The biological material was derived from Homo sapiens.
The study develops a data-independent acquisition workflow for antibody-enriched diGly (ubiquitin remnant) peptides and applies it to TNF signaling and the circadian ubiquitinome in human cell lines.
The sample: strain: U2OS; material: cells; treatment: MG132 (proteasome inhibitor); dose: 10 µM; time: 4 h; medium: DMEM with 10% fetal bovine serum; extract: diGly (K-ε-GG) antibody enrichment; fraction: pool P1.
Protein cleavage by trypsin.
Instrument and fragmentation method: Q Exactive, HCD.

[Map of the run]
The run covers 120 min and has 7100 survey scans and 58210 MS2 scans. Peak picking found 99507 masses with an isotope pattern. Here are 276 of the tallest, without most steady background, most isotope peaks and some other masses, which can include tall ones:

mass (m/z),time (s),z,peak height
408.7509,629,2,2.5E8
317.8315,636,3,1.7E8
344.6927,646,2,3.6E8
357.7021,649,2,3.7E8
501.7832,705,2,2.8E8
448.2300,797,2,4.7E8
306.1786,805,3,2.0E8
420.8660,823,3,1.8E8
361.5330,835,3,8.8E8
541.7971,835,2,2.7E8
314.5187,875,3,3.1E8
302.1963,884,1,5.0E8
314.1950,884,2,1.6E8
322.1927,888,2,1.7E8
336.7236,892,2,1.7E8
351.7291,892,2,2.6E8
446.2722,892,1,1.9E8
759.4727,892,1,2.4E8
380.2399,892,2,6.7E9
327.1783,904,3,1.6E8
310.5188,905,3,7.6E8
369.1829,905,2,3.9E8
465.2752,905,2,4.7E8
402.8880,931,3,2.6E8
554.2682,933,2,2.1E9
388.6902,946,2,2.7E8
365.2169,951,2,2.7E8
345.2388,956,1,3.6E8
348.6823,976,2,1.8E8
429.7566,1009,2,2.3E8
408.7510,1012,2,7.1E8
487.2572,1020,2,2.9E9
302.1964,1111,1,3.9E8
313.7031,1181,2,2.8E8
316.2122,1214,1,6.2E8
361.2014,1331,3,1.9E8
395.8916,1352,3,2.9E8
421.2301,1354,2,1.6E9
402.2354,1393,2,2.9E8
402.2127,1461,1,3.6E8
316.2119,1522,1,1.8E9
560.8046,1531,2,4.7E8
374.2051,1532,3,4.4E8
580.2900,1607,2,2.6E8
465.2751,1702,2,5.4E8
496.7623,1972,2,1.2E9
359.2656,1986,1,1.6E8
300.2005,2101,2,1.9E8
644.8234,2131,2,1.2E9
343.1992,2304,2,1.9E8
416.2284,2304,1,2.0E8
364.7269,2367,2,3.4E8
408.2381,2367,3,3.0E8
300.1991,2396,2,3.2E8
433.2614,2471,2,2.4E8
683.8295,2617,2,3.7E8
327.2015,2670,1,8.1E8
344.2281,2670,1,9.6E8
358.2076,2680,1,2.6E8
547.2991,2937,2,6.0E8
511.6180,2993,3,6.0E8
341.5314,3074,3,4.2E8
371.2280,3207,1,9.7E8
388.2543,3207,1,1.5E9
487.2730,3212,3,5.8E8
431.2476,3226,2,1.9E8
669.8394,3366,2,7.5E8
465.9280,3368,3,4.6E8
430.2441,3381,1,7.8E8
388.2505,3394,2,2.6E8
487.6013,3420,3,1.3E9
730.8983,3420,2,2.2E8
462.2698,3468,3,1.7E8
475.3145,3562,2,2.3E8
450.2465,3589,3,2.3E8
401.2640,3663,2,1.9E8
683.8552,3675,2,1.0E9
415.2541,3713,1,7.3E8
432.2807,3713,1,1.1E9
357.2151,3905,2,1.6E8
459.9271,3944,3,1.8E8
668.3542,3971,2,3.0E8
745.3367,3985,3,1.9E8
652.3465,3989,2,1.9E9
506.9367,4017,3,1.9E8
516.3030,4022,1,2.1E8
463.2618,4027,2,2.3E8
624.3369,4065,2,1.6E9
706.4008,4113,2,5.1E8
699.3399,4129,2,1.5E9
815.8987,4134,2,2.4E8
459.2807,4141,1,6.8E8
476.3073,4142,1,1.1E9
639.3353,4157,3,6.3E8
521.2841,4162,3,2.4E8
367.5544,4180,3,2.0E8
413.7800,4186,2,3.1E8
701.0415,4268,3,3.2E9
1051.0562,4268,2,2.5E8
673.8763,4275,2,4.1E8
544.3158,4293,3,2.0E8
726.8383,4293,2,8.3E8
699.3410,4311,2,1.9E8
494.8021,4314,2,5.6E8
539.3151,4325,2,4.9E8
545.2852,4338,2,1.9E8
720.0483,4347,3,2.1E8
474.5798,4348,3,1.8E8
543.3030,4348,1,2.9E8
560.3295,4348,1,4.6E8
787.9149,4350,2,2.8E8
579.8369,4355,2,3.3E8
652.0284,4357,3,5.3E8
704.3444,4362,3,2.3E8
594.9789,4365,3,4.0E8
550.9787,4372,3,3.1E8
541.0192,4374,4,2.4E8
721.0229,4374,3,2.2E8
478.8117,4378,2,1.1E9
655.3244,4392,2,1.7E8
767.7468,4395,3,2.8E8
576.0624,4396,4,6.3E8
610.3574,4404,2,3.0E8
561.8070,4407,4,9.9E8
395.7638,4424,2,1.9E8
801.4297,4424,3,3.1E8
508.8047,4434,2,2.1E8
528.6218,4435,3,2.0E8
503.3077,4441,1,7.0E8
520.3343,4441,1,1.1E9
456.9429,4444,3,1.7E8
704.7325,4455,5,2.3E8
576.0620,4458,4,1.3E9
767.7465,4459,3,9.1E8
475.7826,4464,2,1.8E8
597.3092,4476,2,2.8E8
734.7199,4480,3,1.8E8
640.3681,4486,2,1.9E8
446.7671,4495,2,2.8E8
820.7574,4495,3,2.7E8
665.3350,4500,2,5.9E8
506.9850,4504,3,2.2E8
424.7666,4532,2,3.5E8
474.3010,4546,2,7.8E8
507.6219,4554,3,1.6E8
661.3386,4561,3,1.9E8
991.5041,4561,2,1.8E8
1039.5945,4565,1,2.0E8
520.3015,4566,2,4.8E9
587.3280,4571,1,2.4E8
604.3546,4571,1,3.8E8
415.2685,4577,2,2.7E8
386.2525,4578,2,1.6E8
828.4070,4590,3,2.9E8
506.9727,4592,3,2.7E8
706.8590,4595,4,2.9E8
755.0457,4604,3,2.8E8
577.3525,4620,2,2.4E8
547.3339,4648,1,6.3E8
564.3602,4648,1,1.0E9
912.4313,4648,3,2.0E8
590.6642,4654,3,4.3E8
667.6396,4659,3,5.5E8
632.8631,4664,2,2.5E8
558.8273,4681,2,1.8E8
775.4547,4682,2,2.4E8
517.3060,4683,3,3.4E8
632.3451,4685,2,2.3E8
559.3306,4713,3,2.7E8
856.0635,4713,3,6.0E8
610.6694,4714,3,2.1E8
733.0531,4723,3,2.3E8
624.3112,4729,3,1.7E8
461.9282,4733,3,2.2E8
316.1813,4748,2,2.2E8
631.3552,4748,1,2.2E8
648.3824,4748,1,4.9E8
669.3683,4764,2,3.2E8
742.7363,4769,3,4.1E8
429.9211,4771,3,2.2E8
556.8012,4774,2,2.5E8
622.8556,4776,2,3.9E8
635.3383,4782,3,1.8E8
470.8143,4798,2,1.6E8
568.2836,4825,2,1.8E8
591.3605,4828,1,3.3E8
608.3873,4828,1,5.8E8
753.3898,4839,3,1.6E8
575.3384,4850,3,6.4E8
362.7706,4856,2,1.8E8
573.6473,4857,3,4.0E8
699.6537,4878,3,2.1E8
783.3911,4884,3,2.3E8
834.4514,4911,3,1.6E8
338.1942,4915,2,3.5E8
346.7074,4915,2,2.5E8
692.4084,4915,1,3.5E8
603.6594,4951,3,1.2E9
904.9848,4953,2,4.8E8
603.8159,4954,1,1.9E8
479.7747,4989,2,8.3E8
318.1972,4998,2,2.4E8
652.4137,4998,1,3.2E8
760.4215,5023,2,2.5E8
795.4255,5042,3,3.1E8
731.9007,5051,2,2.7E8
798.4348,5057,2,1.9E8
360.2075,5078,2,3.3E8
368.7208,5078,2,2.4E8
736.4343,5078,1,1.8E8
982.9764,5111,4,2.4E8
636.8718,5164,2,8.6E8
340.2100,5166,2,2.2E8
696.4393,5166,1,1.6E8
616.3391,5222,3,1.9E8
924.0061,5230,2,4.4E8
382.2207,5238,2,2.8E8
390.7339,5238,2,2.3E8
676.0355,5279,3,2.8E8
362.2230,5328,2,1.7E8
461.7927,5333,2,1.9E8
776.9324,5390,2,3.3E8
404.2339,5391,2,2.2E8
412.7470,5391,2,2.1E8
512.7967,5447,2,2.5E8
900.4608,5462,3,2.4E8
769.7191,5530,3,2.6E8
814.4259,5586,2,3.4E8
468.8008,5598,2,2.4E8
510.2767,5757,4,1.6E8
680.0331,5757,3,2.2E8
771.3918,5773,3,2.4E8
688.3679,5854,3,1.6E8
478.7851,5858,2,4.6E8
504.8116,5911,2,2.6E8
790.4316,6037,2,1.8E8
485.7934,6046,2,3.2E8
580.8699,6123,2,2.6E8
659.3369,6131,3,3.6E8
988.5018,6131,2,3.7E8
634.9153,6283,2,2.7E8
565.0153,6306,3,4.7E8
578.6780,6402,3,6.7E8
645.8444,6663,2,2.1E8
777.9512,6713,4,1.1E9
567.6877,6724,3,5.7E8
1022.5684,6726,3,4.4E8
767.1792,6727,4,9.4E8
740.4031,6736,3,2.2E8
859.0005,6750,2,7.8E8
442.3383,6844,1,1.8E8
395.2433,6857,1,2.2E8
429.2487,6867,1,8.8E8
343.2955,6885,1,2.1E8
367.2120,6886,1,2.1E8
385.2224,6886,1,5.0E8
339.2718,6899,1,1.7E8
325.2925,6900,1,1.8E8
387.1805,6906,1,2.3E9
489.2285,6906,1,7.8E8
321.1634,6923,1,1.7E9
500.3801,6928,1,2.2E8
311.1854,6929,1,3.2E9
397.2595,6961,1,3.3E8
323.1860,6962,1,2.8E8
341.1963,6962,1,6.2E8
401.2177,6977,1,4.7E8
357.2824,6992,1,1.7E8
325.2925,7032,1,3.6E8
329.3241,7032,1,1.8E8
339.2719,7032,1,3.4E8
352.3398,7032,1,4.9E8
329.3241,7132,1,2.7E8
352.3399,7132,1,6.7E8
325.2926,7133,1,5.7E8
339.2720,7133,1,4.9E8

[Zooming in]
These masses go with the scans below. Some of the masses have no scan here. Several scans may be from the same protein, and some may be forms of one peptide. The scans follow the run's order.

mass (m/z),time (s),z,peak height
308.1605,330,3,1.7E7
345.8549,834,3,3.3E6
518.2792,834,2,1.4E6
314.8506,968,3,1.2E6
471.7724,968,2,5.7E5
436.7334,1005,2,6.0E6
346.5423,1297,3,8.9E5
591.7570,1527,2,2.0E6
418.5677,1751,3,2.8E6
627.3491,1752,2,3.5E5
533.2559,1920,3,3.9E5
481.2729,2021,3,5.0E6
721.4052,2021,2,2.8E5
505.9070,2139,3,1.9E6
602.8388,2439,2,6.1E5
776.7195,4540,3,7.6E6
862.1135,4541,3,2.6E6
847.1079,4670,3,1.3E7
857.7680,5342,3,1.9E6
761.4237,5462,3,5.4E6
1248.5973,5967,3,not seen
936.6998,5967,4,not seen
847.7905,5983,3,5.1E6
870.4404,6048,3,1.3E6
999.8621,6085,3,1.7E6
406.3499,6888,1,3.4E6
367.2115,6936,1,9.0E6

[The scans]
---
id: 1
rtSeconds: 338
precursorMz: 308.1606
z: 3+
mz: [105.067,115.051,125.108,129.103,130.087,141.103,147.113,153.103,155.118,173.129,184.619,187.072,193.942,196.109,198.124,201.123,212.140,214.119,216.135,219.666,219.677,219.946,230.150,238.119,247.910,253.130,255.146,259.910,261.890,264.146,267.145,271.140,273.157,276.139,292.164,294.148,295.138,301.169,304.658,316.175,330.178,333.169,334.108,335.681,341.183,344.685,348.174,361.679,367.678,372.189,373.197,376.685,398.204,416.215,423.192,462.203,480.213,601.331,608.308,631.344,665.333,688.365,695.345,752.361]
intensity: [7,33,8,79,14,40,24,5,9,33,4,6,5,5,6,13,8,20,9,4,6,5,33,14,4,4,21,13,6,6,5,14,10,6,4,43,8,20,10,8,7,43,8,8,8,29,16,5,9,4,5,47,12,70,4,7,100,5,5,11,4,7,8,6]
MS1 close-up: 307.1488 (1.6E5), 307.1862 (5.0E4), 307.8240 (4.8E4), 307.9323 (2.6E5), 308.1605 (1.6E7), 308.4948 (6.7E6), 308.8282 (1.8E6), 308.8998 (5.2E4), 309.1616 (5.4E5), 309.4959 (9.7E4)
Ions assigned:
* 147.113 = y1 +K
* 294.148 = y2 +M(ox)
* 608.308 = y5 +NTV
* 304.658 = y5^2
* 695.345 = y6 +S
* 348.174 = y6^2
* 129.103 = y1-H2O
* 130.087 = y1-NH3
* 230.150 = y2-CH4SO
* 276.139 = y2-H2O
* 631.344 = y6-CH4SO
* 316.175 = y6-CH4SO^2
Peptide call: NISNTVM(ox)K (confidence 0.90)
Source protein: Heat shock 70 kDa protein 14 (HSPA14, Q0VDF9)

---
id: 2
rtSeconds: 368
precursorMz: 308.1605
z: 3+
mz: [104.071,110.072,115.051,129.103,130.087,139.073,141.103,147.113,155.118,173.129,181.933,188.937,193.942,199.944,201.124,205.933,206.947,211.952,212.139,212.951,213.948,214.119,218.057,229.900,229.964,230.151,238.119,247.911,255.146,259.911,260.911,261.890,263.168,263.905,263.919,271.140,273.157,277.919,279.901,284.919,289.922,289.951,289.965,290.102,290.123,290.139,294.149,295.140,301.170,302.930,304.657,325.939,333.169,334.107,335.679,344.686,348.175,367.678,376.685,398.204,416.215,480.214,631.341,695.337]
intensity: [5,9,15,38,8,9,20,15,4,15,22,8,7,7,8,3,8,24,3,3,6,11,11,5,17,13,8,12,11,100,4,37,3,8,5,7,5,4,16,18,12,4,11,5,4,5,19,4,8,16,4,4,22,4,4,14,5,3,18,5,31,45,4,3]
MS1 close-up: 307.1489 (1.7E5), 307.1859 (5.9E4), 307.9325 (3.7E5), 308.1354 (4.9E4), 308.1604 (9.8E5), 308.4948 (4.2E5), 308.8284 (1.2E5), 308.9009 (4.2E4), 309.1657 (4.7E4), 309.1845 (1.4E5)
Same precursor as scan 1. Recurring here: scan 1's y1, y2, y5^2, y6 and y6^2.
Ions assigned:
* 147.113 = y1 +K
* 294.149 = y2 +M(ox)
* 304.657 = y5^2 +NTV
* 695.337 = y6 +S
* 348.175 = y6^2
* 129.103 = y1-H2O
* 130.087 = y1-NH3
* 230.151 = y2-CH4SO
* 631.341 = y6-CH4SO
Peptide call: NISNTVM(ox)K (confidence 0.90)
Source protein: Heat shock 70 kDa protein 14 (HSPA14, Q0VDF9)

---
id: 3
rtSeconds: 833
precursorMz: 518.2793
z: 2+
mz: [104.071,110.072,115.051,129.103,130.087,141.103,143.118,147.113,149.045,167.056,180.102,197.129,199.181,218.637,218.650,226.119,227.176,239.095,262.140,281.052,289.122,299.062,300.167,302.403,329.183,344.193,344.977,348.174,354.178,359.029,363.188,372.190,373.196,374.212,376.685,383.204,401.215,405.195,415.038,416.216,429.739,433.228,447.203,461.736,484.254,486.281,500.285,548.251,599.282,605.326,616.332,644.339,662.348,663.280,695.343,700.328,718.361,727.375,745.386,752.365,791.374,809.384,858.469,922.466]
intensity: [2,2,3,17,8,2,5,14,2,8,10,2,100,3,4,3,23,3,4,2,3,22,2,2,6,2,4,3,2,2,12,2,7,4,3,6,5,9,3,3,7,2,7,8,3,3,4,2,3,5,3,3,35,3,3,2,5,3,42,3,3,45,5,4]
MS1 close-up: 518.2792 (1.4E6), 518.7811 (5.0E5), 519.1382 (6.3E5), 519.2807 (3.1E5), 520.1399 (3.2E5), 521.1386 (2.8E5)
Ions assigned:
* 147.113 = y1 +K
* 262.140 = y2 +D
* 363.188 = y3 +T
* 605.326 = y4 +K(gg)
* 662.348 = y5 +G
* 809.384 = y6 +M(ox)
* 405.195 = y6^2
* 922.466 = y7 +I
* 461.736 = y7^2
* 227.176 = b2 +LI
* 374.212 = b3 +M(ox)
* 129.103 = y1-H2O
* 130.087 = y1-NH3
* 644.339 = y5-H2O
* 745.386 = y6-CH4SO
* 791.374 = y6-H2O
* 373.196 = y6-CH4SO^2
* 858.469 = y7-CH4SO
* 429.739 = y7-CH4SO^2
* 199.181 = a2
* 486.281 = precursor-CH4SO^2
* 300.167 = internal GK(gg)
* 344.193 = internal K(gg)T
* 383.204 = internal GK(gg)T-H2O
* 401.215 = internal GK(gg)T
* 447.203 = internal M(ox)GK(gg)
* 548.251 = internal M(ox)GK(gg)T
Peptide call: LIM(ox)GK(gg)TDK (confidence 0.99)
Source protein: Nuclear receptor-interacting protein 3 (NRIP3, Q9NQ35)

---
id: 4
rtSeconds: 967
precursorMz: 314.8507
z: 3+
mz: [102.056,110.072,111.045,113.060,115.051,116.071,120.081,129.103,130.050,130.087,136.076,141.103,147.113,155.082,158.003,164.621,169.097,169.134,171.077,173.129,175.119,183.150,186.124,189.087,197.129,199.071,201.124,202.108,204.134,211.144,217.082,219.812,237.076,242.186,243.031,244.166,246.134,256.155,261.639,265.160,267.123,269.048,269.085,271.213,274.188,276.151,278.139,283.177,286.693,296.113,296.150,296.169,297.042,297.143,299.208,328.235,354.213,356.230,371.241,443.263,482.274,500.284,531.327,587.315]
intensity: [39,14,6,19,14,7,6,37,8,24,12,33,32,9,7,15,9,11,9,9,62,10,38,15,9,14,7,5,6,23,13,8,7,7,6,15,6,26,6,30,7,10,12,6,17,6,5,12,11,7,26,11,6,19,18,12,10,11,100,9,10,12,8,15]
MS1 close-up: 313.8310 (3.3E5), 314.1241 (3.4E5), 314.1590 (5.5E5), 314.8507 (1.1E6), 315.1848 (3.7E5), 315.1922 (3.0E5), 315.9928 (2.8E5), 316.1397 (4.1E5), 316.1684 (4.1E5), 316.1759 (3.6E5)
Ions assigned:
* 175.119 = y1 +R
* 274.188 = y2 +V
* 371.241 = y3 +P
* 186.124 = y3^2
* 500.284 = y4 +E
* 587.315 = y5 +S
* 356.230 = b2 +K(gg)L
* 443.263 = b3 +S
* 354.213 = y3-NH3
* 482.274 = y4-H2O
* 278.139 = b4-NH3^2
* 328.235 = a2
* 102.056 = imm E
Peptide call: K(gg)LSEPVR (confidence 0.99)
Source protein: Glutathione S-transferase C-terminal domain-containing protein (GSTCD, Q8NEC7)

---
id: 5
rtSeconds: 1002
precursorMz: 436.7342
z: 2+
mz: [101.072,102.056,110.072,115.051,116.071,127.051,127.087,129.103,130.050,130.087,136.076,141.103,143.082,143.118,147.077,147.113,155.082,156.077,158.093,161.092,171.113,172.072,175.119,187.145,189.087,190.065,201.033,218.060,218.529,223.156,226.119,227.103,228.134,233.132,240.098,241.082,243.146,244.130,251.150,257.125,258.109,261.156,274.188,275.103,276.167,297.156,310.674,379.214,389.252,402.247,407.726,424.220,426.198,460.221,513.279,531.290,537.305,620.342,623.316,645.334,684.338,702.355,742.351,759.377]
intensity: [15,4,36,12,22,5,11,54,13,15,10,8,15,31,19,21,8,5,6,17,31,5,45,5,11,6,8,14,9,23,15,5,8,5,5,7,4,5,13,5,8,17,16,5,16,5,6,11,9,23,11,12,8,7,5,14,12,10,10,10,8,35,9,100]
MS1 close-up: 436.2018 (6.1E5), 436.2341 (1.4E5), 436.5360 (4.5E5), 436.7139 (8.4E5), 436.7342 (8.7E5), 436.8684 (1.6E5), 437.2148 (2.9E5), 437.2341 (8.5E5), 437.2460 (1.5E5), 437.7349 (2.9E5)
Ions assigned:
* 175.119 = y1 +R
* 531.290 = y5
* 645.334 = y7 +GG
* 702.355 = y8 +G
* 759.377 = y9 +G
* 171.113 = b2 +LG
* 228.134 = b3 +G
* 158.093 = y1-NH3
* 513.279 = y5-H2O
* 684.338 = y8-H2O
* 742.351 = y9-NH3
* 143.118 = a2
* 172.072 = internal GGG
Peptide call: LGGGGDLGAR (confidence 0.80)
Source protein: Transmembrane protein 200B (TMEM200B, Q69YZ2), if the peptide is right

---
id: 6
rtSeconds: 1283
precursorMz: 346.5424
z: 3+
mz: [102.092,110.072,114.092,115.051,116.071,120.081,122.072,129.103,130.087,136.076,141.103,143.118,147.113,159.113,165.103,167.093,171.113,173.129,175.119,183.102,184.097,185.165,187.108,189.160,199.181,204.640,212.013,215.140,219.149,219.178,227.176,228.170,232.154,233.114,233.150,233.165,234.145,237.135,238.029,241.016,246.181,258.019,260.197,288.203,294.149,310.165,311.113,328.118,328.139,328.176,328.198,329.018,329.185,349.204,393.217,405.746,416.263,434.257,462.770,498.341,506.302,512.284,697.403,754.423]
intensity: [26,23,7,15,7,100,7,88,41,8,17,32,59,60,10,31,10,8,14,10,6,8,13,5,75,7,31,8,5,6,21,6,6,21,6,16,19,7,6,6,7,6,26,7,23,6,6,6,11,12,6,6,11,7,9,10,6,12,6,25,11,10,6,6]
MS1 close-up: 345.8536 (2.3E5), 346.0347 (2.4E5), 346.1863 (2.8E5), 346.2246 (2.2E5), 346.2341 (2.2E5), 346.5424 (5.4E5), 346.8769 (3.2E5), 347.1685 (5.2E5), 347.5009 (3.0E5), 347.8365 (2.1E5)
Ions assigned:
* 147.113 = y1 +K
* 246.181 = y2 +V
* 512.284 = y4 +EH
* 754.423 = y5 +K(gg)
* 434.257 = y6^2 +L
* 462.770 = y7^2 +G
* 171.113 = b2 +LG
* 129.103 = y1-H2O
* 130.087 = y1-NH3
* 228.170 = y2-H2O
* 143.118 = a2
* 110.072 = imm H
Peptide call: LGLK(gg)EHVK (confidence 0.99)
Source protein: Nuclear receptor-interacting protein 3 (NRIP3, Q9NQ35)

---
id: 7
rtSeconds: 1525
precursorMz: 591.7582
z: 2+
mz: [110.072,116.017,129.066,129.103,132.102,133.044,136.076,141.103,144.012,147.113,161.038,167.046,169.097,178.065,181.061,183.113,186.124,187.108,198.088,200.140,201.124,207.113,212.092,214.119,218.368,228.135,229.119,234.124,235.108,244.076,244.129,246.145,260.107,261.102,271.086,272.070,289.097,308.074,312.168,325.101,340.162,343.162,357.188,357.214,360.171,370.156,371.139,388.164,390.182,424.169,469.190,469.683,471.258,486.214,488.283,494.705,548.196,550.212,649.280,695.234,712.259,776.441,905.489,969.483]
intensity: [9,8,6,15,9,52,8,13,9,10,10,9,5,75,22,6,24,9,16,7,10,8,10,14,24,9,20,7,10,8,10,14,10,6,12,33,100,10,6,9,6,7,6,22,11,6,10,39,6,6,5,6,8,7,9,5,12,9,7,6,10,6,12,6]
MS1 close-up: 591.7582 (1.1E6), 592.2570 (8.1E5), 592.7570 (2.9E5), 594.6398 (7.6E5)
Ions assigned:
* 132.102 = y1 +L
* 246.145 = y2 +N
* 488.283 = y3 +K(gg)
* 289.097 = b2 +C(cam)Q
* 388.164 = b3 +V
* 548.196 = b4 +C(cam)
* 695.234 = b5 +M(ox)
* 469.190 = b6^2 +K(gg)
* 228.135 = y2-H2O
* 229.119 = y2-NH3
* 471.258 = y3-NH3
* 271.086 = b2-H2O
* 272.070 = b2-NH3
* 370.156 = b3-H2O
* 371.139 = b3-NH3
* 133.044 = a1
* 261.102 = a2
* 360.171 = a3
* 260.107 = internal VC(cam)
* 308.074 = internal C(cam)M(ox)
* 357.188 = internal K(gg)N
* 390.182 = internal M(ox)K(gg)
* 550.212 = internal C(cam)M(ox)K(gg)
* 649.280 = internal VC(cam)M(ox)K(gg)
Peptide call: C(cam)QVC(cam)M(ox)K(gg)NL (confidence 0.99)
Source protein: Collagen alpha-2(IV) chain (COL4A2, P08572)

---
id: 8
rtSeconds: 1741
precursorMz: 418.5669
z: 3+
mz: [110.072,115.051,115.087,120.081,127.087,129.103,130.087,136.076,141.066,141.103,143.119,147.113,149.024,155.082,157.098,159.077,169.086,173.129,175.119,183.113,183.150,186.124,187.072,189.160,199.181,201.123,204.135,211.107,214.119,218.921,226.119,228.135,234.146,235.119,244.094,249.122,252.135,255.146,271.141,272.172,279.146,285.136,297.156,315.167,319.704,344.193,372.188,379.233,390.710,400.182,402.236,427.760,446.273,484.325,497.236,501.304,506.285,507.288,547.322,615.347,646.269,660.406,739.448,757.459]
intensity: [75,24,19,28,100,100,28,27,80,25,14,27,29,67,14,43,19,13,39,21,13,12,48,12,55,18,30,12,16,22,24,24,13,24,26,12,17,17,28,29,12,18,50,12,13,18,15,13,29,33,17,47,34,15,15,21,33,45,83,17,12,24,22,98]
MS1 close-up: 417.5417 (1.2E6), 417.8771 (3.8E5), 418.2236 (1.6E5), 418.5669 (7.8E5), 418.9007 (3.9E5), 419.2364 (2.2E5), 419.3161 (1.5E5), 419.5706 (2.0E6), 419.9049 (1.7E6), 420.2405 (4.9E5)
Ions assigned:
* 147.113 = y1 +K
* 204.135 = y2 +G
* 446.273 = y3 +K(gg)
* 547.322 = y4 +T
* 660.406 = y5 +L
* 757.459 = y6 +P
* 379.233 = y6^2
* 427.760 = y7^2 +P
* 187.072 = b2 +AD
* 244.094 = b3 +G
* 400.182 = b5 +VG
* 497.236 = b6 +P
* 129.103 = y1-H2O
* 130.087 = y1-NH3
* 186.124 = y2-H2O
* 739.448 = y6-H2O
* 159.077 = a2
* 372.188 = a5
* 214.119 = internal GVG
* 252.135 = internal GPP
Peptide call: ADGVGPPLTK(gg)GK (confidence 0.99)
Source protein: Glutathione S-transferase C-terminal domain-containing protein (GSTCD, Q8NEC7)

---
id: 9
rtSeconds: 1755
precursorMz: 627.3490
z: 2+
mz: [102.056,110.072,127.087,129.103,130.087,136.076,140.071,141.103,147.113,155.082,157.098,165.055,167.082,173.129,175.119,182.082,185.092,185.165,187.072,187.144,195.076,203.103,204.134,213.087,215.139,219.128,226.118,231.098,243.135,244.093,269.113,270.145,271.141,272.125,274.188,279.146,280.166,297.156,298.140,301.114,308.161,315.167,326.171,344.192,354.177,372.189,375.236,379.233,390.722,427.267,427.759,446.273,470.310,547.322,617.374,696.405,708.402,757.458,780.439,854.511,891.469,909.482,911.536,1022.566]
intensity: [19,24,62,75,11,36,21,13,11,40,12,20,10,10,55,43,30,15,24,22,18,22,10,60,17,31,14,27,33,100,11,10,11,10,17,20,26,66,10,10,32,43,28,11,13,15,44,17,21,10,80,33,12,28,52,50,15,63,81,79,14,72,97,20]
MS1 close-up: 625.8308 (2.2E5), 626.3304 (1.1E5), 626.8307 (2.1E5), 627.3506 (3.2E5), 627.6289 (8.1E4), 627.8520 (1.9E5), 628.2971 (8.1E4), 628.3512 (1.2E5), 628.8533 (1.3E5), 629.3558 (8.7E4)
Same neutral mass as scan 8, in a different charge state and at about the same time. The peaks in common include scan 8's b3, y1, y2, y3, y4, y6, y6^2 and y7^2.
Ions assigned:
* 147.113 = y1 +K
* 204.134 = y2 +G
* 446.273 = y3 +K(gg)
* 547.322 = y4 +T
* 757.458 = y6 +PL
* 379.233 = y6^2
* 854.511 = y7 +P
* 427.759 = y7^2
* 911.536 = y8 +G
* 187.072 = b2 +AD
* 244.093 = b3 +G
* 129.103 = y1-H2O
* 130.087 = y1-NH3
* 272.125 = internal DGV
* 708.402 = internal PPLTK(gg)G
Peptide call: ADGVGPPLTK(gg)GK (confidence 0.99)
Source protein: Glutathione S-transferase C-terminal domain-containing protein (GSTCD, Q8NEC7)

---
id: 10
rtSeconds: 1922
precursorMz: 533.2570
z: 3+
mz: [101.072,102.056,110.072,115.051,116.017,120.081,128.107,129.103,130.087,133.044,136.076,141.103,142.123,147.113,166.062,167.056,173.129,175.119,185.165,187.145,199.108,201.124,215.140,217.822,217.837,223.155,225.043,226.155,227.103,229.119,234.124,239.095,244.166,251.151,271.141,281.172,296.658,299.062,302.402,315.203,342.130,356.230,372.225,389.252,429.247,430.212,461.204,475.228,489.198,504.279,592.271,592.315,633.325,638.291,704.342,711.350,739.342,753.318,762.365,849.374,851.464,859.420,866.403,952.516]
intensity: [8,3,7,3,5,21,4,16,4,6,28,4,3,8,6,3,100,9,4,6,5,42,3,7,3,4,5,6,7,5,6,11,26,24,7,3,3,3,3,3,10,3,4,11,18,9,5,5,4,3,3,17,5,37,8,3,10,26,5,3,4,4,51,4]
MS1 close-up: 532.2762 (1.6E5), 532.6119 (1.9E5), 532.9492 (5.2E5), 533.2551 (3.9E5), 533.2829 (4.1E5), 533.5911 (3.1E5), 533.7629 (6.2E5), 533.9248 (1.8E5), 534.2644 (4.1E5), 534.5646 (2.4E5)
Ions assigned:
* 147.113 = y1 +K
* 389.252 = y2 +K(gg)
* 504.279 = y3 +D
* 633.325 = y4 +E
* 762.365 = y5 +E
* 859.420 = y6 +P
* 430.212 = y6^2
* 251.151 = b2 +LH
* 592.271 = b5 +PED
* 739.342 = b6 +F
* 129.103 = y1-H2O
* 130.087 = y1-NH3
* 372.225 = y2-NH3
* 223.155 = a2
* 711.350 = a6
* 102.056 = imm E
* 110.072 = imm H
* 120.081 = imm F
Peptide call: LHPEDFPEEDK(gg)K (confidence 0.99)
Source protein: NADH dehydrogenase [ubiquinone] 1 subunit C2 (NDUFC2, O95298)

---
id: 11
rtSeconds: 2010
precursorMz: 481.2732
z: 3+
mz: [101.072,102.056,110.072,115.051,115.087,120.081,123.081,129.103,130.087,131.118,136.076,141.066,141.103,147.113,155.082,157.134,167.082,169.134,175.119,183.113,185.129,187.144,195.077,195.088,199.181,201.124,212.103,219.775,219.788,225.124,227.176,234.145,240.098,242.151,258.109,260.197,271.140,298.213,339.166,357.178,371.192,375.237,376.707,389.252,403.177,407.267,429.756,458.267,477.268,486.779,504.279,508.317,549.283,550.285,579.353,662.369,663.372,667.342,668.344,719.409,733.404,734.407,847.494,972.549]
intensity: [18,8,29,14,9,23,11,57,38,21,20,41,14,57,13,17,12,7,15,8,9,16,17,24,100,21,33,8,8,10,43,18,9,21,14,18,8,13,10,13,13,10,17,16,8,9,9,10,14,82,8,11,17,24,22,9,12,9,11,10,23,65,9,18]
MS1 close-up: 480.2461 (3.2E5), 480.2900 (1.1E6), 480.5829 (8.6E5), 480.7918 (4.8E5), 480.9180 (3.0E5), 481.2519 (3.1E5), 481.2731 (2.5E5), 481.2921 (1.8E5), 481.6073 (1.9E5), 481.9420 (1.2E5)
Ions assigned:
* 147.113 = y1 +K
* 234.145 = y2 +S
* 477.268 = y5 +TAA
* 719.409 = y6 +K(gg)
* 972.549 = y9 +PGV
* 486.779 = y9^2
* 242.151 = b2 +IQ
* 371.192 = b3 +E
* 129.103 = y1-H2O
* 130.087 = y1-NH3
* 225.124 = b2-NH3
* 550.285 = b5-NH3
* 339.166 = internal QEV-H2O
* 357.178 = internal QEV
* 101.072 = imm Q
* 102.056 = imm E
Peptide call: IQEVPGVK(gg)TAASK (confidence 0.99)
Source protein: Glutathione S-transferase C-terminal domain-containing protein (GSTCD, Q8NEC7)

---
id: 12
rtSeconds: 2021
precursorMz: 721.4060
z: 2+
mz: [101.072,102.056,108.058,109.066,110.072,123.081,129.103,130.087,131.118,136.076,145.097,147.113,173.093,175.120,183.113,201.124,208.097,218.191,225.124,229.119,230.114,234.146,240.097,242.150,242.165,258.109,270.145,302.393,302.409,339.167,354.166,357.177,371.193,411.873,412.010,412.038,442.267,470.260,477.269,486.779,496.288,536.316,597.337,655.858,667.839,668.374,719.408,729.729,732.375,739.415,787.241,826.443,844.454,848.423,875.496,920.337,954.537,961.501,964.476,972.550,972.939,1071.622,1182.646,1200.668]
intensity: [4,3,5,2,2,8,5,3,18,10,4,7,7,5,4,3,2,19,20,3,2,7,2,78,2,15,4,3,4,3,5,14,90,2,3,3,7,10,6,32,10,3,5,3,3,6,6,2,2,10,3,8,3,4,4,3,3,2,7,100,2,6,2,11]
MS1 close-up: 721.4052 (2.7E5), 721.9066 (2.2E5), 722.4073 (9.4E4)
Same neutral mass as scan 11, at another charge and at about the same time. Recurring here: that scan's b2, b3, y1, y2, y5, y6, y9 and y9^2.
Ions assigned:
* 147.113 = y1 +K
* 234.146 = y2 +S
* 477.269 = y5 +TAA
* 719.408 = y6 +K(gg)
* 875.496 = y8 +GV
* 972.550 = y9 +P
* 486.779 = y9^2
* 1071.622 = y10 +V
* 536.316 = y10^2
* 1200.668 = y11 +E
* 242.150 = b2 +IQ
* 371.193 = b3 +E
* 470.260 = b4 +V
* 129.103 = y1-H2O
* 130.087 = y1-NH3
* 954.537 = y9-H2O
* 1182.646 = y11-H2O
* 655.858 = y12-H2O^2
* 225.124 = b2-NH3
* 354.166 = b3-NH3
* 442.267 = a4
* 145.097 = internal TA-CO
* 173.093 = internal TA
* 201.124 = internal EV-CO
* 229.119 = internal EV
* 230.114 = internal AAS
* 240.097 = internal QE-H2O
* 258.109 = internal QE
* 339.167 = internal QEV-H2O
* 357.177 = internal QEV
* 496.288 = internal PGVK(gg)
* 597.337 = internal PGVK(gg)T
* 668.374 = internal PGVK(gg)TA
* 101.072 = imm Q
* 102.056 = imm E
Peptide call: IQEVPGVK(gg)TAASK (confidence 0.99)
Source protein: Glutathione S-transferase C-terminal domain-containing protein (GSTCD, Q8NEC7)

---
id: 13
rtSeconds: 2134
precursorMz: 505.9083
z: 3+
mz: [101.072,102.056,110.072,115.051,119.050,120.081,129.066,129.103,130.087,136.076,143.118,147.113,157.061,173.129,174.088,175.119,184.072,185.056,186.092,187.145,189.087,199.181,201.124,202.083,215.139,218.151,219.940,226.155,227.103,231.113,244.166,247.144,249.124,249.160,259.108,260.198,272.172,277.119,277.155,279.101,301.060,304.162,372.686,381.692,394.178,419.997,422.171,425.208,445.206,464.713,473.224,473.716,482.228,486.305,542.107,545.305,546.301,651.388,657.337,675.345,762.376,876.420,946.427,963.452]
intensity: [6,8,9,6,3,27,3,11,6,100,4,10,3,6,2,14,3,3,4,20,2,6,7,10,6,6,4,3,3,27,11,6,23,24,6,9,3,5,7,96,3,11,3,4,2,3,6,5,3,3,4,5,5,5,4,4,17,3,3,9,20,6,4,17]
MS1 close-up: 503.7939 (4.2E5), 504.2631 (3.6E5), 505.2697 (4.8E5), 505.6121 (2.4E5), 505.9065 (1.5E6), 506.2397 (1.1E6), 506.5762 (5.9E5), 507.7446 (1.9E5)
Ions assigned:
* 175.119 = y1 +R
* 304.162 = y2 +E
* 546.301 = y3 +K(gg)
* 675.345 = y4 +E
* 762.376 = y5 +S
* 381.692 = y5^2
* 876.420 = y6 +N
* 963.452 = y7 +S
* 482.228 = y7^2
* 277.119 = b2 +EF
* 657.337 = y4-H2O
* 372.686 = y5-H2O^2
* 946.427 = y7-NH3
* 473.224 = y7-H2O^2
* 473.716 = y7-NH3^2
* 259.108 = b2-H2O
* 422.171 = b3-H2O
* 102.056 = a1
* 249.124 = a2
* 173.129 = internal LS-CO
* 174.088 = internal SN-CO
* 184.072 = internal SN-H2O
* 201.124 = internal LS
* 202.083 = internal SN
* 249.160 = internal YL-CO
* 277.155 = internal YL
* 120.081 = imm F
* 136.076 = imm Y
Peptide call: EFYLSNSEK(gg)ER (confidence 0.99)
Source protein: Palmitoyltransferase ZDHHC20 (ZDHHC20, Q5W0Z9)

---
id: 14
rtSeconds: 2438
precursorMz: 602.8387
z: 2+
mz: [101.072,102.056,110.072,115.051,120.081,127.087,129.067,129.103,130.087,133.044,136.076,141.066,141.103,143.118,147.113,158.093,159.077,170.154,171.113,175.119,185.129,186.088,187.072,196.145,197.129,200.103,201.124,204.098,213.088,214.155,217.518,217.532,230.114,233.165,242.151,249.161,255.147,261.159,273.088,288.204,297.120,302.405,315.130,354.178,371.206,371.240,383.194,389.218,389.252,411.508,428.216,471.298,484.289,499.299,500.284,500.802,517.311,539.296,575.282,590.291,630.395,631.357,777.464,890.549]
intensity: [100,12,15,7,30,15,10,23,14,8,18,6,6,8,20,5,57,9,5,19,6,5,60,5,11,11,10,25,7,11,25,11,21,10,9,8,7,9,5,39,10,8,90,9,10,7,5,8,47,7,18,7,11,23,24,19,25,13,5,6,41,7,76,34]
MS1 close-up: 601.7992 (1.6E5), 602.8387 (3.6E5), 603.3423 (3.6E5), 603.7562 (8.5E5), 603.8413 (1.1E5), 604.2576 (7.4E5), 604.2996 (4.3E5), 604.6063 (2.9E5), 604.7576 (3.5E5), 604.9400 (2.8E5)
Ions assigned:
* 147.113 = y1 +K
* 389.252 = y2 +K(gg)
* 517.311 = y3 +Q
* 630.395 = y4 +I
* 777.464 = y5 +F
* 890.549 = y6 +I
* 187.072 = b2 +DA
* 315.130 = b3 +Q
* 428.216 = b4 +I
* 575.282 = b5 +F
* 129.103 = y1-H2O
* 130.087 = y1-NH3
* 371.240 = y2-H2O
* 499.299 = y3-H2O
* 500.284 = y3-NH3
* 297.120 = b3-H2O
* 159.077 = a2
* 200.103 = internal AQ
* 214.155 = internal QI-CO
* 233.165 = internal IF-CO
* 242.151 = internal QI
* 261.159 = internal IF
* 371.206 = internal QK(gg)
* 389.218 = internal QIF
* 484.289 = internal IQK(gg)
* 631.357 = internal FIQK(gg)
* 101.072 = imm Q
* 120.081 = imm F
Peptide call: DAQIFIQK(gg)K (confidence 0.50); alternatively DAQLFIQK(gg)K (confidence 0.50)
Source protein: Catalase (CAT, P04040)

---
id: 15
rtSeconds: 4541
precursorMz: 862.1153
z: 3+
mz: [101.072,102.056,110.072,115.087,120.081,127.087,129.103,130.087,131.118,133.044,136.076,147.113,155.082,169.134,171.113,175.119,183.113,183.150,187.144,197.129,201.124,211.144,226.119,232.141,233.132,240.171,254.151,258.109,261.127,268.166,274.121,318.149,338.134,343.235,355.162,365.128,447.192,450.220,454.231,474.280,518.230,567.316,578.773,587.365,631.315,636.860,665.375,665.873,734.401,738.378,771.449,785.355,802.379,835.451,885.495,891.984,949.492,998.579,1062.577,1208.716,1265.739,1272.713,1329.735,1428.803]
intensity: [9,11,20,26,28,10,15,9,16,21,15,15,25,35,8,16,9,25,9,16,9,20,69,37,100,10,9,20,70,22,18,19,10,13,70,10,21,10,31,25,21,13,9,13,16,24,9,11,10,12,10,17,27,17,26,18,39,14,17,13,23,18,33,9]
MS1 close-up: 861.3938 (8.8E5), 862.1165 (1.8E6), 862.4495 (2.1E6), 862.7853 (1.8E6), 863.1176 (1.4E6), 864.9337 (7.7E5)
Ions assigned:
* 175.119 = y1 +R
* 232.141 = y2 +G
* 474.280 = y3 +K(gg)
* 587.365 = y4 +I
* 734.401 = y5 +M(ox)
* 835.451 = y6 +T
* 949.492 = y7 +N
* 1062.577 = y8 +L
* 1272.713 = y10 +PL
* 636.860 = y10^2
* 1329.735 = y11 +G
* 665.375 = y11^2
* 1428.803 = y12 +V
* 891.984 = y15^2 +PQE
* 261.127 = b2 +M(ox)L
* 318.149 = b3 +G
* 447.192 = b4 +E
* 518.230 = b5 +A
* 631.315 = b6 +L
* 802.379 = b8 +GN
* 771.449 = y6-CH4SO
* 885.495 = y7-CH4SO
* 998.579 = y8-CH4SO
* 1208.716 = y10-CH4SO
* 1265.739 = y11-CH4SO
* 197.129 = b2-CH4SO
* 254.151 = b3-CH4SO
* 454.231 = b5-CH4SO
* 567.316 = b6-CH4SO
* 738.378 = b8-CH4SO
* 785.355 = b8-NH3
* 233.132 = a2
* 127.087 = internal GP-CO
* 155.082 = internal GP
* 171.113 = internal LG
* 183.150 = internal PL-CO
* 211.144 = internal PL
* 226.119 = internal PQ
* 258.109 = internal QE
* 268.166 = internal GPL
* 355.162 = internal PQE
* 101.072 = imm Q
* 102.056 = imm E
* 665.873 = y11^2 iso1
Peptide call: M(ox)LGEALGNPQEVGPLLNTM(ox)IK(gg)GR (confidence 0.99)
Source protein: Hypoxia-inducible factor 1-alpha inhibitor (HIF1AN, Q9NWT6)

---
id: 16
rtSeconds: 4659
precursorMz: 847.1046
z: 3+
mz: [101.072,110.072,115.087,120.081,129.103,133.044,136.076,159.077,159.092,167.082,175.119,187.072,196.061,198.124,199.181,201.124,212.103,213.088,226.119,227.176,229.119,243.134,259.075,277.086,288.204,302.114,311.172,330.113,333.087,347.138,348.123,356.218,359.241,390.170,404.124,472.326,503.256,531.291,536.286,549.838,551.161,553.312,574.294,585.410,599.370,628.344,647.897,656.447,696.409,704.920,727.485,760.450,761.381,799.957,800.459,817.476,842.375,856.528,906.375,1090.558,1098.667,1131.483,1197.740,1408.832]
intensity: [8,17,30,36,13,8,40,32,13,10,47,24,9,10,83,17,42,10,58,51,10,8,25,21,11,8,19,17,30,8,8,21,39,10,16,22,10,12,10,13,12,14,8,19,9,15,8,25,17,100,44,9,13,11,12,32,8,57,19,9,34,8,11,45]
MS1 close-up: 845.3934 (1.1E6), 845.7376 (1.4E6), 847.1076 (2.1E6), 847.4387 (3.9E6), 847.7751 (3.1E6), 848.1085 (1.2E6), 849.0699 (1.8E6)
Ions assigned:
* 175.119 = y1 +R
* 288.204 = y2 +L
* 359.241 = y3 +A
* 472.326 = y4 +I
* 585.410 = y5 +L
* 656.447 = y6 +A
* 727.485 = y7 +A
* 856.528 = y8 +E
* 1098.667 = y9 +K(gg)
* 549.838 = y9^2
* 1197.740 = y10 +V
* 599.370 = y10^2
* 1408.832 = y12 +PN
* 704.920 = y12^2
* 817.476 = y14^2 +PQ
* 227.176 = b2 +LL
* 356.218 = b3 +E
* 503.256 = b4 +M(ox)
* 574.294 = b5 +A
* 906.375 = b8 +C(cam)GD
* 1131.483 = b10 +PQ
* 696.409 = y12-NH3^2
* 842.375 = b8-CH4SO
* 199.181 = a2
* 198.124 = internal PQ-CO
* 212.103 = internal PN
* 213.088 = internal DP
* 226.119 = internal PQ
* 243.134 = internal LE
* 259.075 = internal EM(ox)-H2O
* 277.086 = internal EM(ox)
* 311.172 = internal PNV
* 330.113 = internal EM(ox)A-H2O
* 333.087 = internal C(cam)GD
* 348.123 = internal EM(ox)A
* 390.170 = internal LEM(ox)
* 404.124 = internal AC(cam)GD
* 536.286 = internal PQPNV
* 553.312 = internal PNVK(gg)
* 101.072 = imm Q
* 133.044 = imm C(cam)
Peptide call: LLEM(ox)AC(cam)GDPQPNVK(gg)EAALIALR (confidence 0.99)
Source protein: Serine/threonine-protein kinase 36 (STK36, Q9NRP7)

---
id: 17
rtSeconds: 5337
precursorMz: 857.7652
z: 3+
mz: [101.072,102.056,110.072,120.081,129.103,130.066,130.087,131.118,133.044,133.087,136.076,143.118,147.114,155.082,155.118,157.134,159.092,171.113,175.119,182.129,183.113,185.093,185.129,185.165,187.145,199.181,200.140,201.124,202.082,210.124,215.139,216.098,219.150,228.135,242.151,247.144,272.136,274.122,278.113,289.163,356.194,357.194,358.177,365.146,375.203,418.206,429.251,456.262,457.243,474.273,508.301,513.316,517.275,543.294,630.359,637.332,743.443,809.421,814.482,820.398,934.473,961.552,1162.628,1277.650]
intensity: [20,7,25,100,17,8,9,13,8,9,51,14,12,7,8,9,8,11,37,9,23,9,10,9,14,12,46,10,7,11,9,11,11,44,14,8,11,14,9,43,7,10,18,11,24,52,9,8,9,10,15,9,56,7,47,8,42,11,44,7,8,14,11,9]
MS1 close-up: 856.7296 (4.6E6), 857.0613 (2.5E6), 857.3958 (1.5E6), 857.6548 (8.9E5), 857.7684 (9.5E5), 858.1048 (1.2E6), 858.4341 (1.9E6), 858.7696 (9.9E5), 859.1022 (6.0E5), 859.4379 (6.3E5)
Ions assigned:
* 175.119 = y1 +R
* 289.163 = y2 +N
* 418.206 = y3 +E
* 517.275 = y4 +V
* 630.359 = y5 +L
* 743.443 = y6 +L
* 814.482 = y7 +A
* 961.552 = y8 +F
* 1162.628 = y10 +SN
* 1277.650 = y11 +D
* 228.135 = b2 +QV
* 375.203 = b3 +F
* 474.273 = b4 +V
* 272.136 = y2-NH3
* 210.124 = b2-H2O
* 357.194 = b3-H2O
* 358.177 = b3-NH3
* 456.262 = b4-H2O
* 457.243 = b4-NH3
* 543.294 = b5-H2O
* 820.398 = b7-H2O
* 934.473 = b8-NH3
* 101.072 = a1
* 200.140 = a2
* 157.134 = internal AL-CO
* 185.129 = internal AL
* 202.082 = internal SN
* 216.098 = internal NT
* 219.150 = internal VF-CO
* 242.151 = internal LQ
* 247.144 = internal VF
* 278.113 = internal YN
* 356.194 = internal NLQ
* 365.146 = internal SYN
* 102.056 = imm E
* 120.081 = imm F
* 136.076 = imm Y
Peptide call: QVFVSYNLQNTDSNFALLVENR (confidence 0.99)
Source protein: Proteasome assembly chaperone 4 (PSMG4, Q5JS54)

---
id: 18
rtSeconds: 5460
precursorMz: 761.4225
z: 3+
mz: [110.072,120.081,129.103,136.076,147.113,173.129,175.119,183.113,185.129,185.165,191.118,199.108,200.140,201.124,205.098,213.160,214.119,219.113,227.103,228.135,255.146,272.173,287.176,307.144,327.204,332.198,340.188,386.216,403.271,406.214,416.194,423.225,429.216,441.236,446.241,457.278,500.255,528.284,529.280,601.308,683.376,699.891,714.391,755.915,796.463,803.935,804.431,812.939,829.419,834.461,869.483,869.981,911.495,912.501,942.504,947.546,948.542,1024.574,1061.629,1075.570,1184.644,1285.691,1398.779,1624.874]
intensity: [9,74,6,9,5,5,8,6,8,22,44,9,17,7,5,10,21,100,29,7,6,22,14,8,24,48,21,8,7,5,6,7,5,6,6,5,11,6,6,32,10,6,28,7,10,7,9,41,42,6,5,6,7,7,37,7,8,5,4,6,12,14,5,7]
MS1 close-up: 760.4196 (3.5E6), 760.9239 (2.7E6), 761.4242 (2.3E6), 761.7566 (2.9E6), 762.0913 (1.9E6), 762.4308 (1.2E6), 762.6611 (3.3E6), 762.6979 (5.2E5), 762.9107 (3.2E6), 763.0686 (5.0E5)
Ions assigned:
* 175.119 = y1 +R
* 272.173 = y2 +P
* 386.216 = y3 +N
* 500.255 = y4 +N
* 601.308 = y5 +T
* 714.391 = y6 +I
* 829.419 = y7 +D
* 942.504 = y8 +L
* 1184.644 = y9 +K(gg)
* 1285.691 = y10 +T
* 1398.779 = y11 +L
* 699.891 = y11^2
* 1624.874 = y13 +PE
* 812.939 = y13^2
* 869.483 = y14^2 +L
* 219.113 = b2 +FA
* 332.198 = b3 +L
* 255.146 = y2-NH3
* 803.935 = y13-H2O^2
* 804.431 = y13-NH3^2
* 528.284 = b5-NH3
* 191.118 = a2
* 185.129 = internal AL
* 185.165 = internal LV-CO
* 199.108 = internal PE-CO
* 200.140 = internal NL-CO
* 213.160 = internal LV
* 214.119 = internal VN
* 227.103 = internal PE
* 228.135 = internal NL
* 327.204 = internal LVN
* 340.188 = internal LPE
* 441.236 = internal PELT
* 457.278 = internal LTK(gg)
* 683.376 = internal PELTK(gg)
* 796.463 = internal PELTK(gg)L
* 120.081 = imm F
* 869.981 = y14^2 iso1
Peptide call: FALVNLPELTK(gg)LDITNNPR (confidence 0.99)
Source protein: Leucine-rich repeat neuronal protein 2 (LRRN2, O75325)

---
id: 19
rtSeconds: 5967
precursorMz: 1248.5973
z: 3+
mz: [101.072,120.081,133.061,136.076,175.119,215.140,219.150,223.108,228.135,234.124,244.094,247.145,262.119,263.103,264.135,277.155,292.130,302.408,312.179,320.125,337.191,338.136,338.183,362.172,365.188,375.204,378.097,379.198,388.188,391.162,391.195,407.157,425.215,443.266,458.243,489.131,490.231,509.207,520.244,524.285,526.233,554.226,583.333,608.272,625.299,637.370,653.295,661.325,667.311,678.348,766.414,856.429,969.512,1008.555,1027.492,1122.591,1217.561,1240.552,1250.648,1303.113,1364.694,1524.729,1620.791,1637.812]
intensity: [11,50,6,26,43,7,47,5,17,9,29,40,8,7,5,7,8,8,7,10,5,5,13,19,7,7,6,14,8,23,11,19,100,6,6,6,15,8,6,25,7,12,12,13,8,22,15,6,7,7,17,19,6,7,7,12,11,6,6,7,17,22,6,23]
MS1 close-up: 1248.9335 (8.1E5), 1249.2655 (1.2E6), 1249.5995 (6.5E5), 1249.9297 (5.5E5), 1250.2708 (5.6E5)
Ions assigned:
* 175.119 = y1 +R
* 338.183 = y2 +Y
* 425.215 = y3 +S
* 524.285 = y4 +V
* 637.370 = y5 +L
* 766.414 = y6 +E
* 1008.555 = y7 +K(gg)
* 1122.591 = y8 +N
* 1250.648 = y9 +Q
* 1364.694 = y10 +N
* 1524.729 = y11 +C(cam)
* 1637.812 = y12 +L
* 247.145 = b2 +VF
* 362.172 = b3 +D
* 490.231 = b4 +Q
* 653.295 = b5 +Y
* 1027.492 = b8 +LNF
* 1620.791 = y12-NH3
* 219.150 = a2
* 625.299 = a5
* 215.140 = internal IT
* 228.135 = internal LN
* 234.124 = internal NF-CO
* 244.094 = internal DQ
* 262.119 = internal NF
* 263.103 = internal FD
* 264.135 = internal QY-CO
* 277.155 = internal YL
* 292.130 = internal QY
* 375.204 = internal LNF
* 378.097 = internal DDM(ox)
* 391.162 = internal FDQ
* 407.157 = internal DQY
* 509.207 = internal DM(ox)FV
* 520.244 = internal DQYL
* 554.226 = internal FDQY
* 101.072 = imm Q
* 120.081 = imm F
* 136.076 = imm Y
Peptide call: VFDQYLNFITLEDDM(ox)FVLC(cam)NQNK(gg)ELVSYR (confidence 0.99)
Source protein: Sec1 family domain-containing protein 1 (SCFD1, Q8WVM8)

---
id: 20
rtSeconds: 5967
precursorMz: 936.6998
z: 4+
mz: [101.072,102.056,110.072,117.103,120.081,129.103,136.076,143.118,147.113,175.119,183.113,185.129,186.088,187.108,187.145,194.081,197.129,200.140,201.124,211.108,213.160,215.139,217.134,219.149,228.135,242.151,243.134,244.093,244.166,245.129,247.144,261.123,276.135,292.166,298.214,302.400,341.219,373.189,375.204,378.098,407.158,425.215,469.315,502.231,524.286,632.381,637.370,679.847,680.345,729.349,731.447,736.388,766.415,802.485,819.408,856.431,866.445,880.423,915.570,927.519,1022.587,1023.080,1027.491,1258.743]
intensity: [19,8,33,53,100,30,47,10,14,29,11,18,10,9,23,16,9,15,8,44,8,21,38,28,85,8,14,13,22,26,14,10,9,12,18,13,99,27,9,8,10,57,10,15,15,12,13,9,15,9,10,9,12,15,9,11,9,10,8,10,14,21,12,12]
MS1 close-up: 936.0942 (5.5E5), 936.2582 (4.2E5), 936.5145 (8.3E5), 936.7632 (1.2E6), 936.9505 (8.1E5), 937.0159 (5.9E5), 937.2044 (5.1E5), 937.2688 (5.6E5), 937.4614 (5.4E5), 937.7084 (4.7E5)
The same neutral mass as scan 19, in a different charge state and at about the same time. Shared peaks include scan 19's b2, b8, y1, y3, y4, y5 and y6.
Ions assigned:
* 175.119 = y1 +R
* 425.215 = y3 +SY
* 524.286 = y4 +V
* 637.370 = y5 +L
* 766.415 = y6 +E
* 819.408 = y12^2
* 247.144 = b2 +VF
* 880.423 = b7
* 1027.491 = b8 +F
* 219.149 = a2
* 373.189 = internal VLC(cam)
* 375.204 = internal LNF
* 378.098 = internal DDM(ox)
* 407.158 = internal DQY
* 101.072 = imm Q
* 102.056 = imm E
* 120.081 = imm F
* 136.076 = imm Y
Peptide call: VFDQYLNFITLEDDM(ox)FVLC(cam)NQNK(gg)ELVSYR (confidence 0.90)
Source protein: Sec1 family domain-containing protein 1 (SCFD1, Q8WVM8)

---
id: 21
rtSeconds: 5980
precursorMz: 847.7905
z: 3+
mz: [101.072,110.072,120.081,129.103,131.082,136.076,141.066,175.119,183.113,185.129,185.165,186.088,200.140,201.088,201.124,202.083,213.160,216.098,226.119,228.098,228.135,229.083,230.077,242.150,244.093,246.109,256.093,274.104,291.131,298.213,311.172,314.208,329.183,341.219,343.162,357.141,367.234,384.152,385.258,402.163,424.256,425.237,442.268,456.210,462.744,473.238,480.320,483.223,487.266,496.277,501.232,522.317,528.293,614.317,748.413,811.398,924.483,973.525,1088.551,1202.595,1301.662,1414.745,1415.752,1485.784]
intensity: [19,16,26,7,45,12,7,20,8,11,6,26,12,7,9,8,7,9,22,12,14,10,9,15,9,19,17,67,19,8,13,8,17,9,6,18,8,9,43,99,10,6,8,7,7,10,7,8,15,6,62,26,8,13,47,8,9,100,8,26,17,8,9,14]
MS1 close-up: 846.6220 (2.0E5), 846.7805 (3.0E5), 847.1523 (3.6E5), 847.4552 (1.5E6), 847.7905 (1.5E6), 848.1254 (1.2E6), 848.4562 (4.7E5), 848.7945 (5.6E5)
Ions assigned:
* 175.119 = y1 +R
* 1301.662 = b12
* 1414.745 = b13 +L
* 1485.784 = b14 +A
* 101.072 = imm Q
* 136.076 = imm Y
* 1415.752 = b13 iso1
Peptide call: AVYALPSWGRAELALSLLQETPR (confidence 0.30); alternatively ARPPPYTGVWLDDRKIC(cam)AIGVR selected as M+1 (confidence 0.05)
Source protein: E3 ubiquitin-protein ligase RNF31 (RNF31, Q96EP0), if the peptide is right

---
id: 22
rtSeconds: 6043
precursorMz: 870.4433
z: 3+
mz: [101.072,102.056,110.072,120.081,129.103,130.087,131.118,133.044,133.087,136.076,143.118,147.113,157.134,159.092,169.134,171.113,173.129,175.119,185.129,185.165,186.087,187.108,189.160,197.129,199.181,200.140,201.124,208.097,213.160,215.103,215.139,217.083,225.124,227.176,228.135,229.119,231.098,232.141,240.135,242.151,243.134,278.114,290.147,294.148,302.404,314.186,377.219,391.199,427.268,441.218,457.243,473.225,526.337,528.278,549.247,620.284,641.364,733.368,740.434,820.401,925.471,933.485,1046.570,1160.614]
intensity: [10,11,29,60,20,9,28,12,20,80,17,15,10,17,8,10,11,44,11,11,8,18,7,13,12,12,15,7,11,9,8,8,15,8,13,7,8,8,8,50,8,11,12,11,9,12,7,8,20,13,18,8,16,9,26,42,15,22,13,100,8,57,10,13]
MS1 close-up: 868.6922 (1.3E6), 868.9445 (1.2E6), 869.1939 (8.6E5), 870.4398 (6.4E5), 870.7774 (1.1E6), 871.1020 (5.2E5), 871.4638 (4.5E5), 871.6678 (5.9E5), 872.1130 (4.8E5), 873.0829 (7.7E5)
Ions assigned:
* 175.119 = y1 +R
* 290.147 = y2 +D
* 549.247 = y4 +C(cam)V
* 620.284 = y5 +A
* 733.368 = y6 +L
* 820.401 = y7 +S
* 933.485 = y8 +I
* 1046.570 = y9 +L
* 1160.614 = y10 +N
* 215.103 = b2 +DV
* 457.243 = b3 +K(gg)
* 528.278 = b4 +A
* 641.364 = b5 +L
* 740.434 = b6 +V
* 187.108 = a2
* 157.134 = internal AL-CO
* 173.129 = internal IS-CO
* 185.129 = internal AL
* 185.165 = internal LV-CO
* 199.181 = internal LI-CO
* 200.140 = internal NL-CO
* 201.124 = internal IS
* 213.160 = internal LV
* 217.083 = internal DT
* 227.176 = internal LI
* 228.135 = internal NL
* 278.114 = internal YN
* 314.186 = internal K(gg)A
* 391.199 = internal LYN
* 427.268 = internal K(gg)AL
* 526.337 = internal VK(gg)AL
* 133.044 = imm C(cam)
* 136.076 = imm Y
Peptide call: DVK(gg)ALVDTGC(cam)LYNLISLAC(cam)VDR (confidence 0.99)
Source protein: Nuclear receptor-interacting protein 3 (NRIP3, Q9NQ35)

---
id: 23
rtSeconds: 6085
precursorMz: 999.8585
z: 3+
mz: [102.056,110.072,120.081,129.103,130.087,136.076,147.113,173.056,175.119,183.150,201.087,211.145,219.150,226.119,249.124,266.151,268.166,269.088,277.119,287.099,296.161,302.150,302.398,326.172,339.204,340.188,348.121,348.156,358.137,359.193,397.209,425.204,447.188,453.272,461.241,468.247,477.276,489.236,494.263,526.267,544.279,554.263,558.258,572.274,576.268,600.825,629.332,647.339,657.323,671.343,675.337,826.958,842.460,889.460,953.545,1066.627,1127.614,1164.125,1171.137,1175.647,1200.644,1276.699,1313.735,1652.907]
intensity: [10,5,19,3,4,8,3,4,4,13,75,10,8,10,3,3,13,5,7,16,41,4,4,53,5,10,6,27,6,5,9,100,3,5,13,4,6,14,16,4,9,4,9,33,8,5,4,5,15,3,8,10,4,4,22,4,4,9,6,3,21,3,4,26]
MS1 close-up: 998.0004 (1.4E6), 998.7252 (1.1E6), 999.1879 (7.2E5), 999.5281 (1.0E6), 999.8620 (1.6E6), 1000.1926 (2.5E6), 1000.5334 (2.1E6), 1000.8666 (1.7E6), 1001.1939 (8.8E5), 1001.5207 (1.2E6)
Ions assigned:
* 147.113 = y1 +K
* 359.193 = y3 +PD
* 889.460 = y6 +KC(cam)K(gg)
* 1200.644 = y9 +PTI
* 600.825 = y9^2
* 1313.735 = y10 +I
* 1652.907 = y13 +PIE
* 826.958 = y13^2
* 1164.125 = y19^2
* 296.161 = b3 +(pyro)-QLA
* 425.204 = b4 +E
* 572.274 = b5 +F
* 671.343 = b6 +V
* 129.103 = y1-H2O
* 130.087 = y1-NH3
* 554.263 = b5-H2O
* 268.166 = a3
* 397.209 = a4
* 544.279 = a5
* 326.172 = internal PLD
* 340.188 = internal PIE
* 348.156 = internal AEF
* 453.272 = internal PIEI
* 461.241 = internal LAEF
* 489.236 = internal PLDY
* 576.268 = internal PLDYS
* 675.337 = internal PLDYSV
* 842.460 = internal PTIKC(cam)K(gg)
* 102.056 = imm E
* 120.081 = imm F
* 136.076 = imm Y
Peptide call: (pyro)-QLAEFVPLDYSVPIEIPTIKC(cam)K(gg)PDK (confidence 0.45); alternatively (pyro)-QLAEFVPLDYSVPIEIPTIK(gg)C(cam)KPDK (confidence 0.45)
Source protein: Large ribosomal subunit protein mL65 (MRPS30, Q9NP92)

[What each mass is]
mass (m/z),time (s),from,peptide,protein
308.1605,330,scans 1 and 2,NISNTVM(ox)K,HSPA14
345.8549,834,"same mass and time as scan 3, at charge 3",LIM(ox)GK(gg)TDK,NRIP3
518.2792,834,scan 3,LIM(ox)GK(gg)TDK,NRIP3
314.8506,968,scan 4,K(gg)LSEPVR,GSTCD
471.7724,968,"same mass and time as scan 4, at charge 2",K(gg)LSEPVR,GSTCD
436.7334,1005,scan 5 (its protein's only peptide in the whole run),LGGGGDLGAR (uncertain),"TMEM200B, if the peptide is right (rests on one peptide)"
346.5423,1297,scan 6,LGLK(gg)EHVK,NRIP3
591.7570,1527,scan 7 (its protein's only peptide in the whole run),C(cam)QVC(cam)M(ox)K(gg)NL,COL4A2 (rests on one peptide)
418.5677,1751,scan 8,ADGVGPPLTK(gg)GK,GSTCD
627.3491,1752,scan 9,ADGVGPPLTK(gg)GK,GSTCD
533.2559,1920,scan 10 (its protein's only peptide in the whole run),LHPEDFPEEDK(gg)K,NDUFC2 (rests on one peptide)
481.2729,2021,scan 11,IQEVPGVK(gg)TAASK,GSTCD
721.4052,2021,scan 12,IQEVPGVK(gg)TAASK,GSTCD
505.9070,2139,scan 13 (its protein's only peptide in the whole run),EFYLSNSEK(gg)ER,ZDHHC20 (rests on one peptide)
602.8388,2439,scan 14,DAQIFIQK(gg)K (I or L uncertain),CAT
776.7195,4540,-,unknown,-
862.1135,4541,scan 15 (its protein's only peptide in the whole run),M(ox)LGEALGNPQEVGPLLNTM(ox)IK(gg)GR,HIF1AN (rests on one peptide)
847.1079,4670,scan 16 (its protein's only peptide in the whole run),LLEM(ox)AC(cam)GDPQPNVK(gg)EAALIALR,STK36 (rests on one peptide)
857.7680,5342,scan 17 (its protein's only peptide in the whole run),QVFVSYNLQNTDSNFALLVENR,PSMG4 (rests on one peptide)
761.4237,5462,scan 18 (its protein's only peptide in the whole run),FALVNLPELTK(gg)LDITNNPR,LRRN2 (rests on one peptide)
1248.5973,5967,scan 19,VFDQYLNFITLEDDM(ox)FVLC(cam)NQNK(gg)ELVSYR,SCFD1
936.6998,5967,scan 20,VFDQYLNFITLEDDM(ox)FVLC(cam)NQNK(gg)ELVSYR,SCFD1
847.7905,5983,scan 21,AVYALPSWGRAELALSLLQETPR (only a guess),"RNF31, if the peptide is right"
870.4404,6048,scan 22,DVK(gg)ALVDTGC(cam)LYNLISLAC(cam)VDR,NRIP3
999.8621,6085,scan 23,(pyro)-QLAEFVPLDYSVPIEIPTIKC(cam)K(gg)PDK (site uncertain),MRPS30
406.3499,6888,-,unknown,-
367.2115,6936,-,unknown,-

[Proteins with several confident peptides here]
- Scans 3, 6 and 22: 3 peptides of Nuclear receptor-interacting protein 3 (NRIP3, Q9NQ35). These scans cover residues 118-147 and 215-222 of its 241 residues.
- Scans 4, 8, 9, 11 and 12: 3 peptides of Glutathione S-transferase C-terminal domain-containing protein (GSTCD, Q8NEC7). These scans cover residues 182-188, 205-216 and 322-334 of its 633 residues.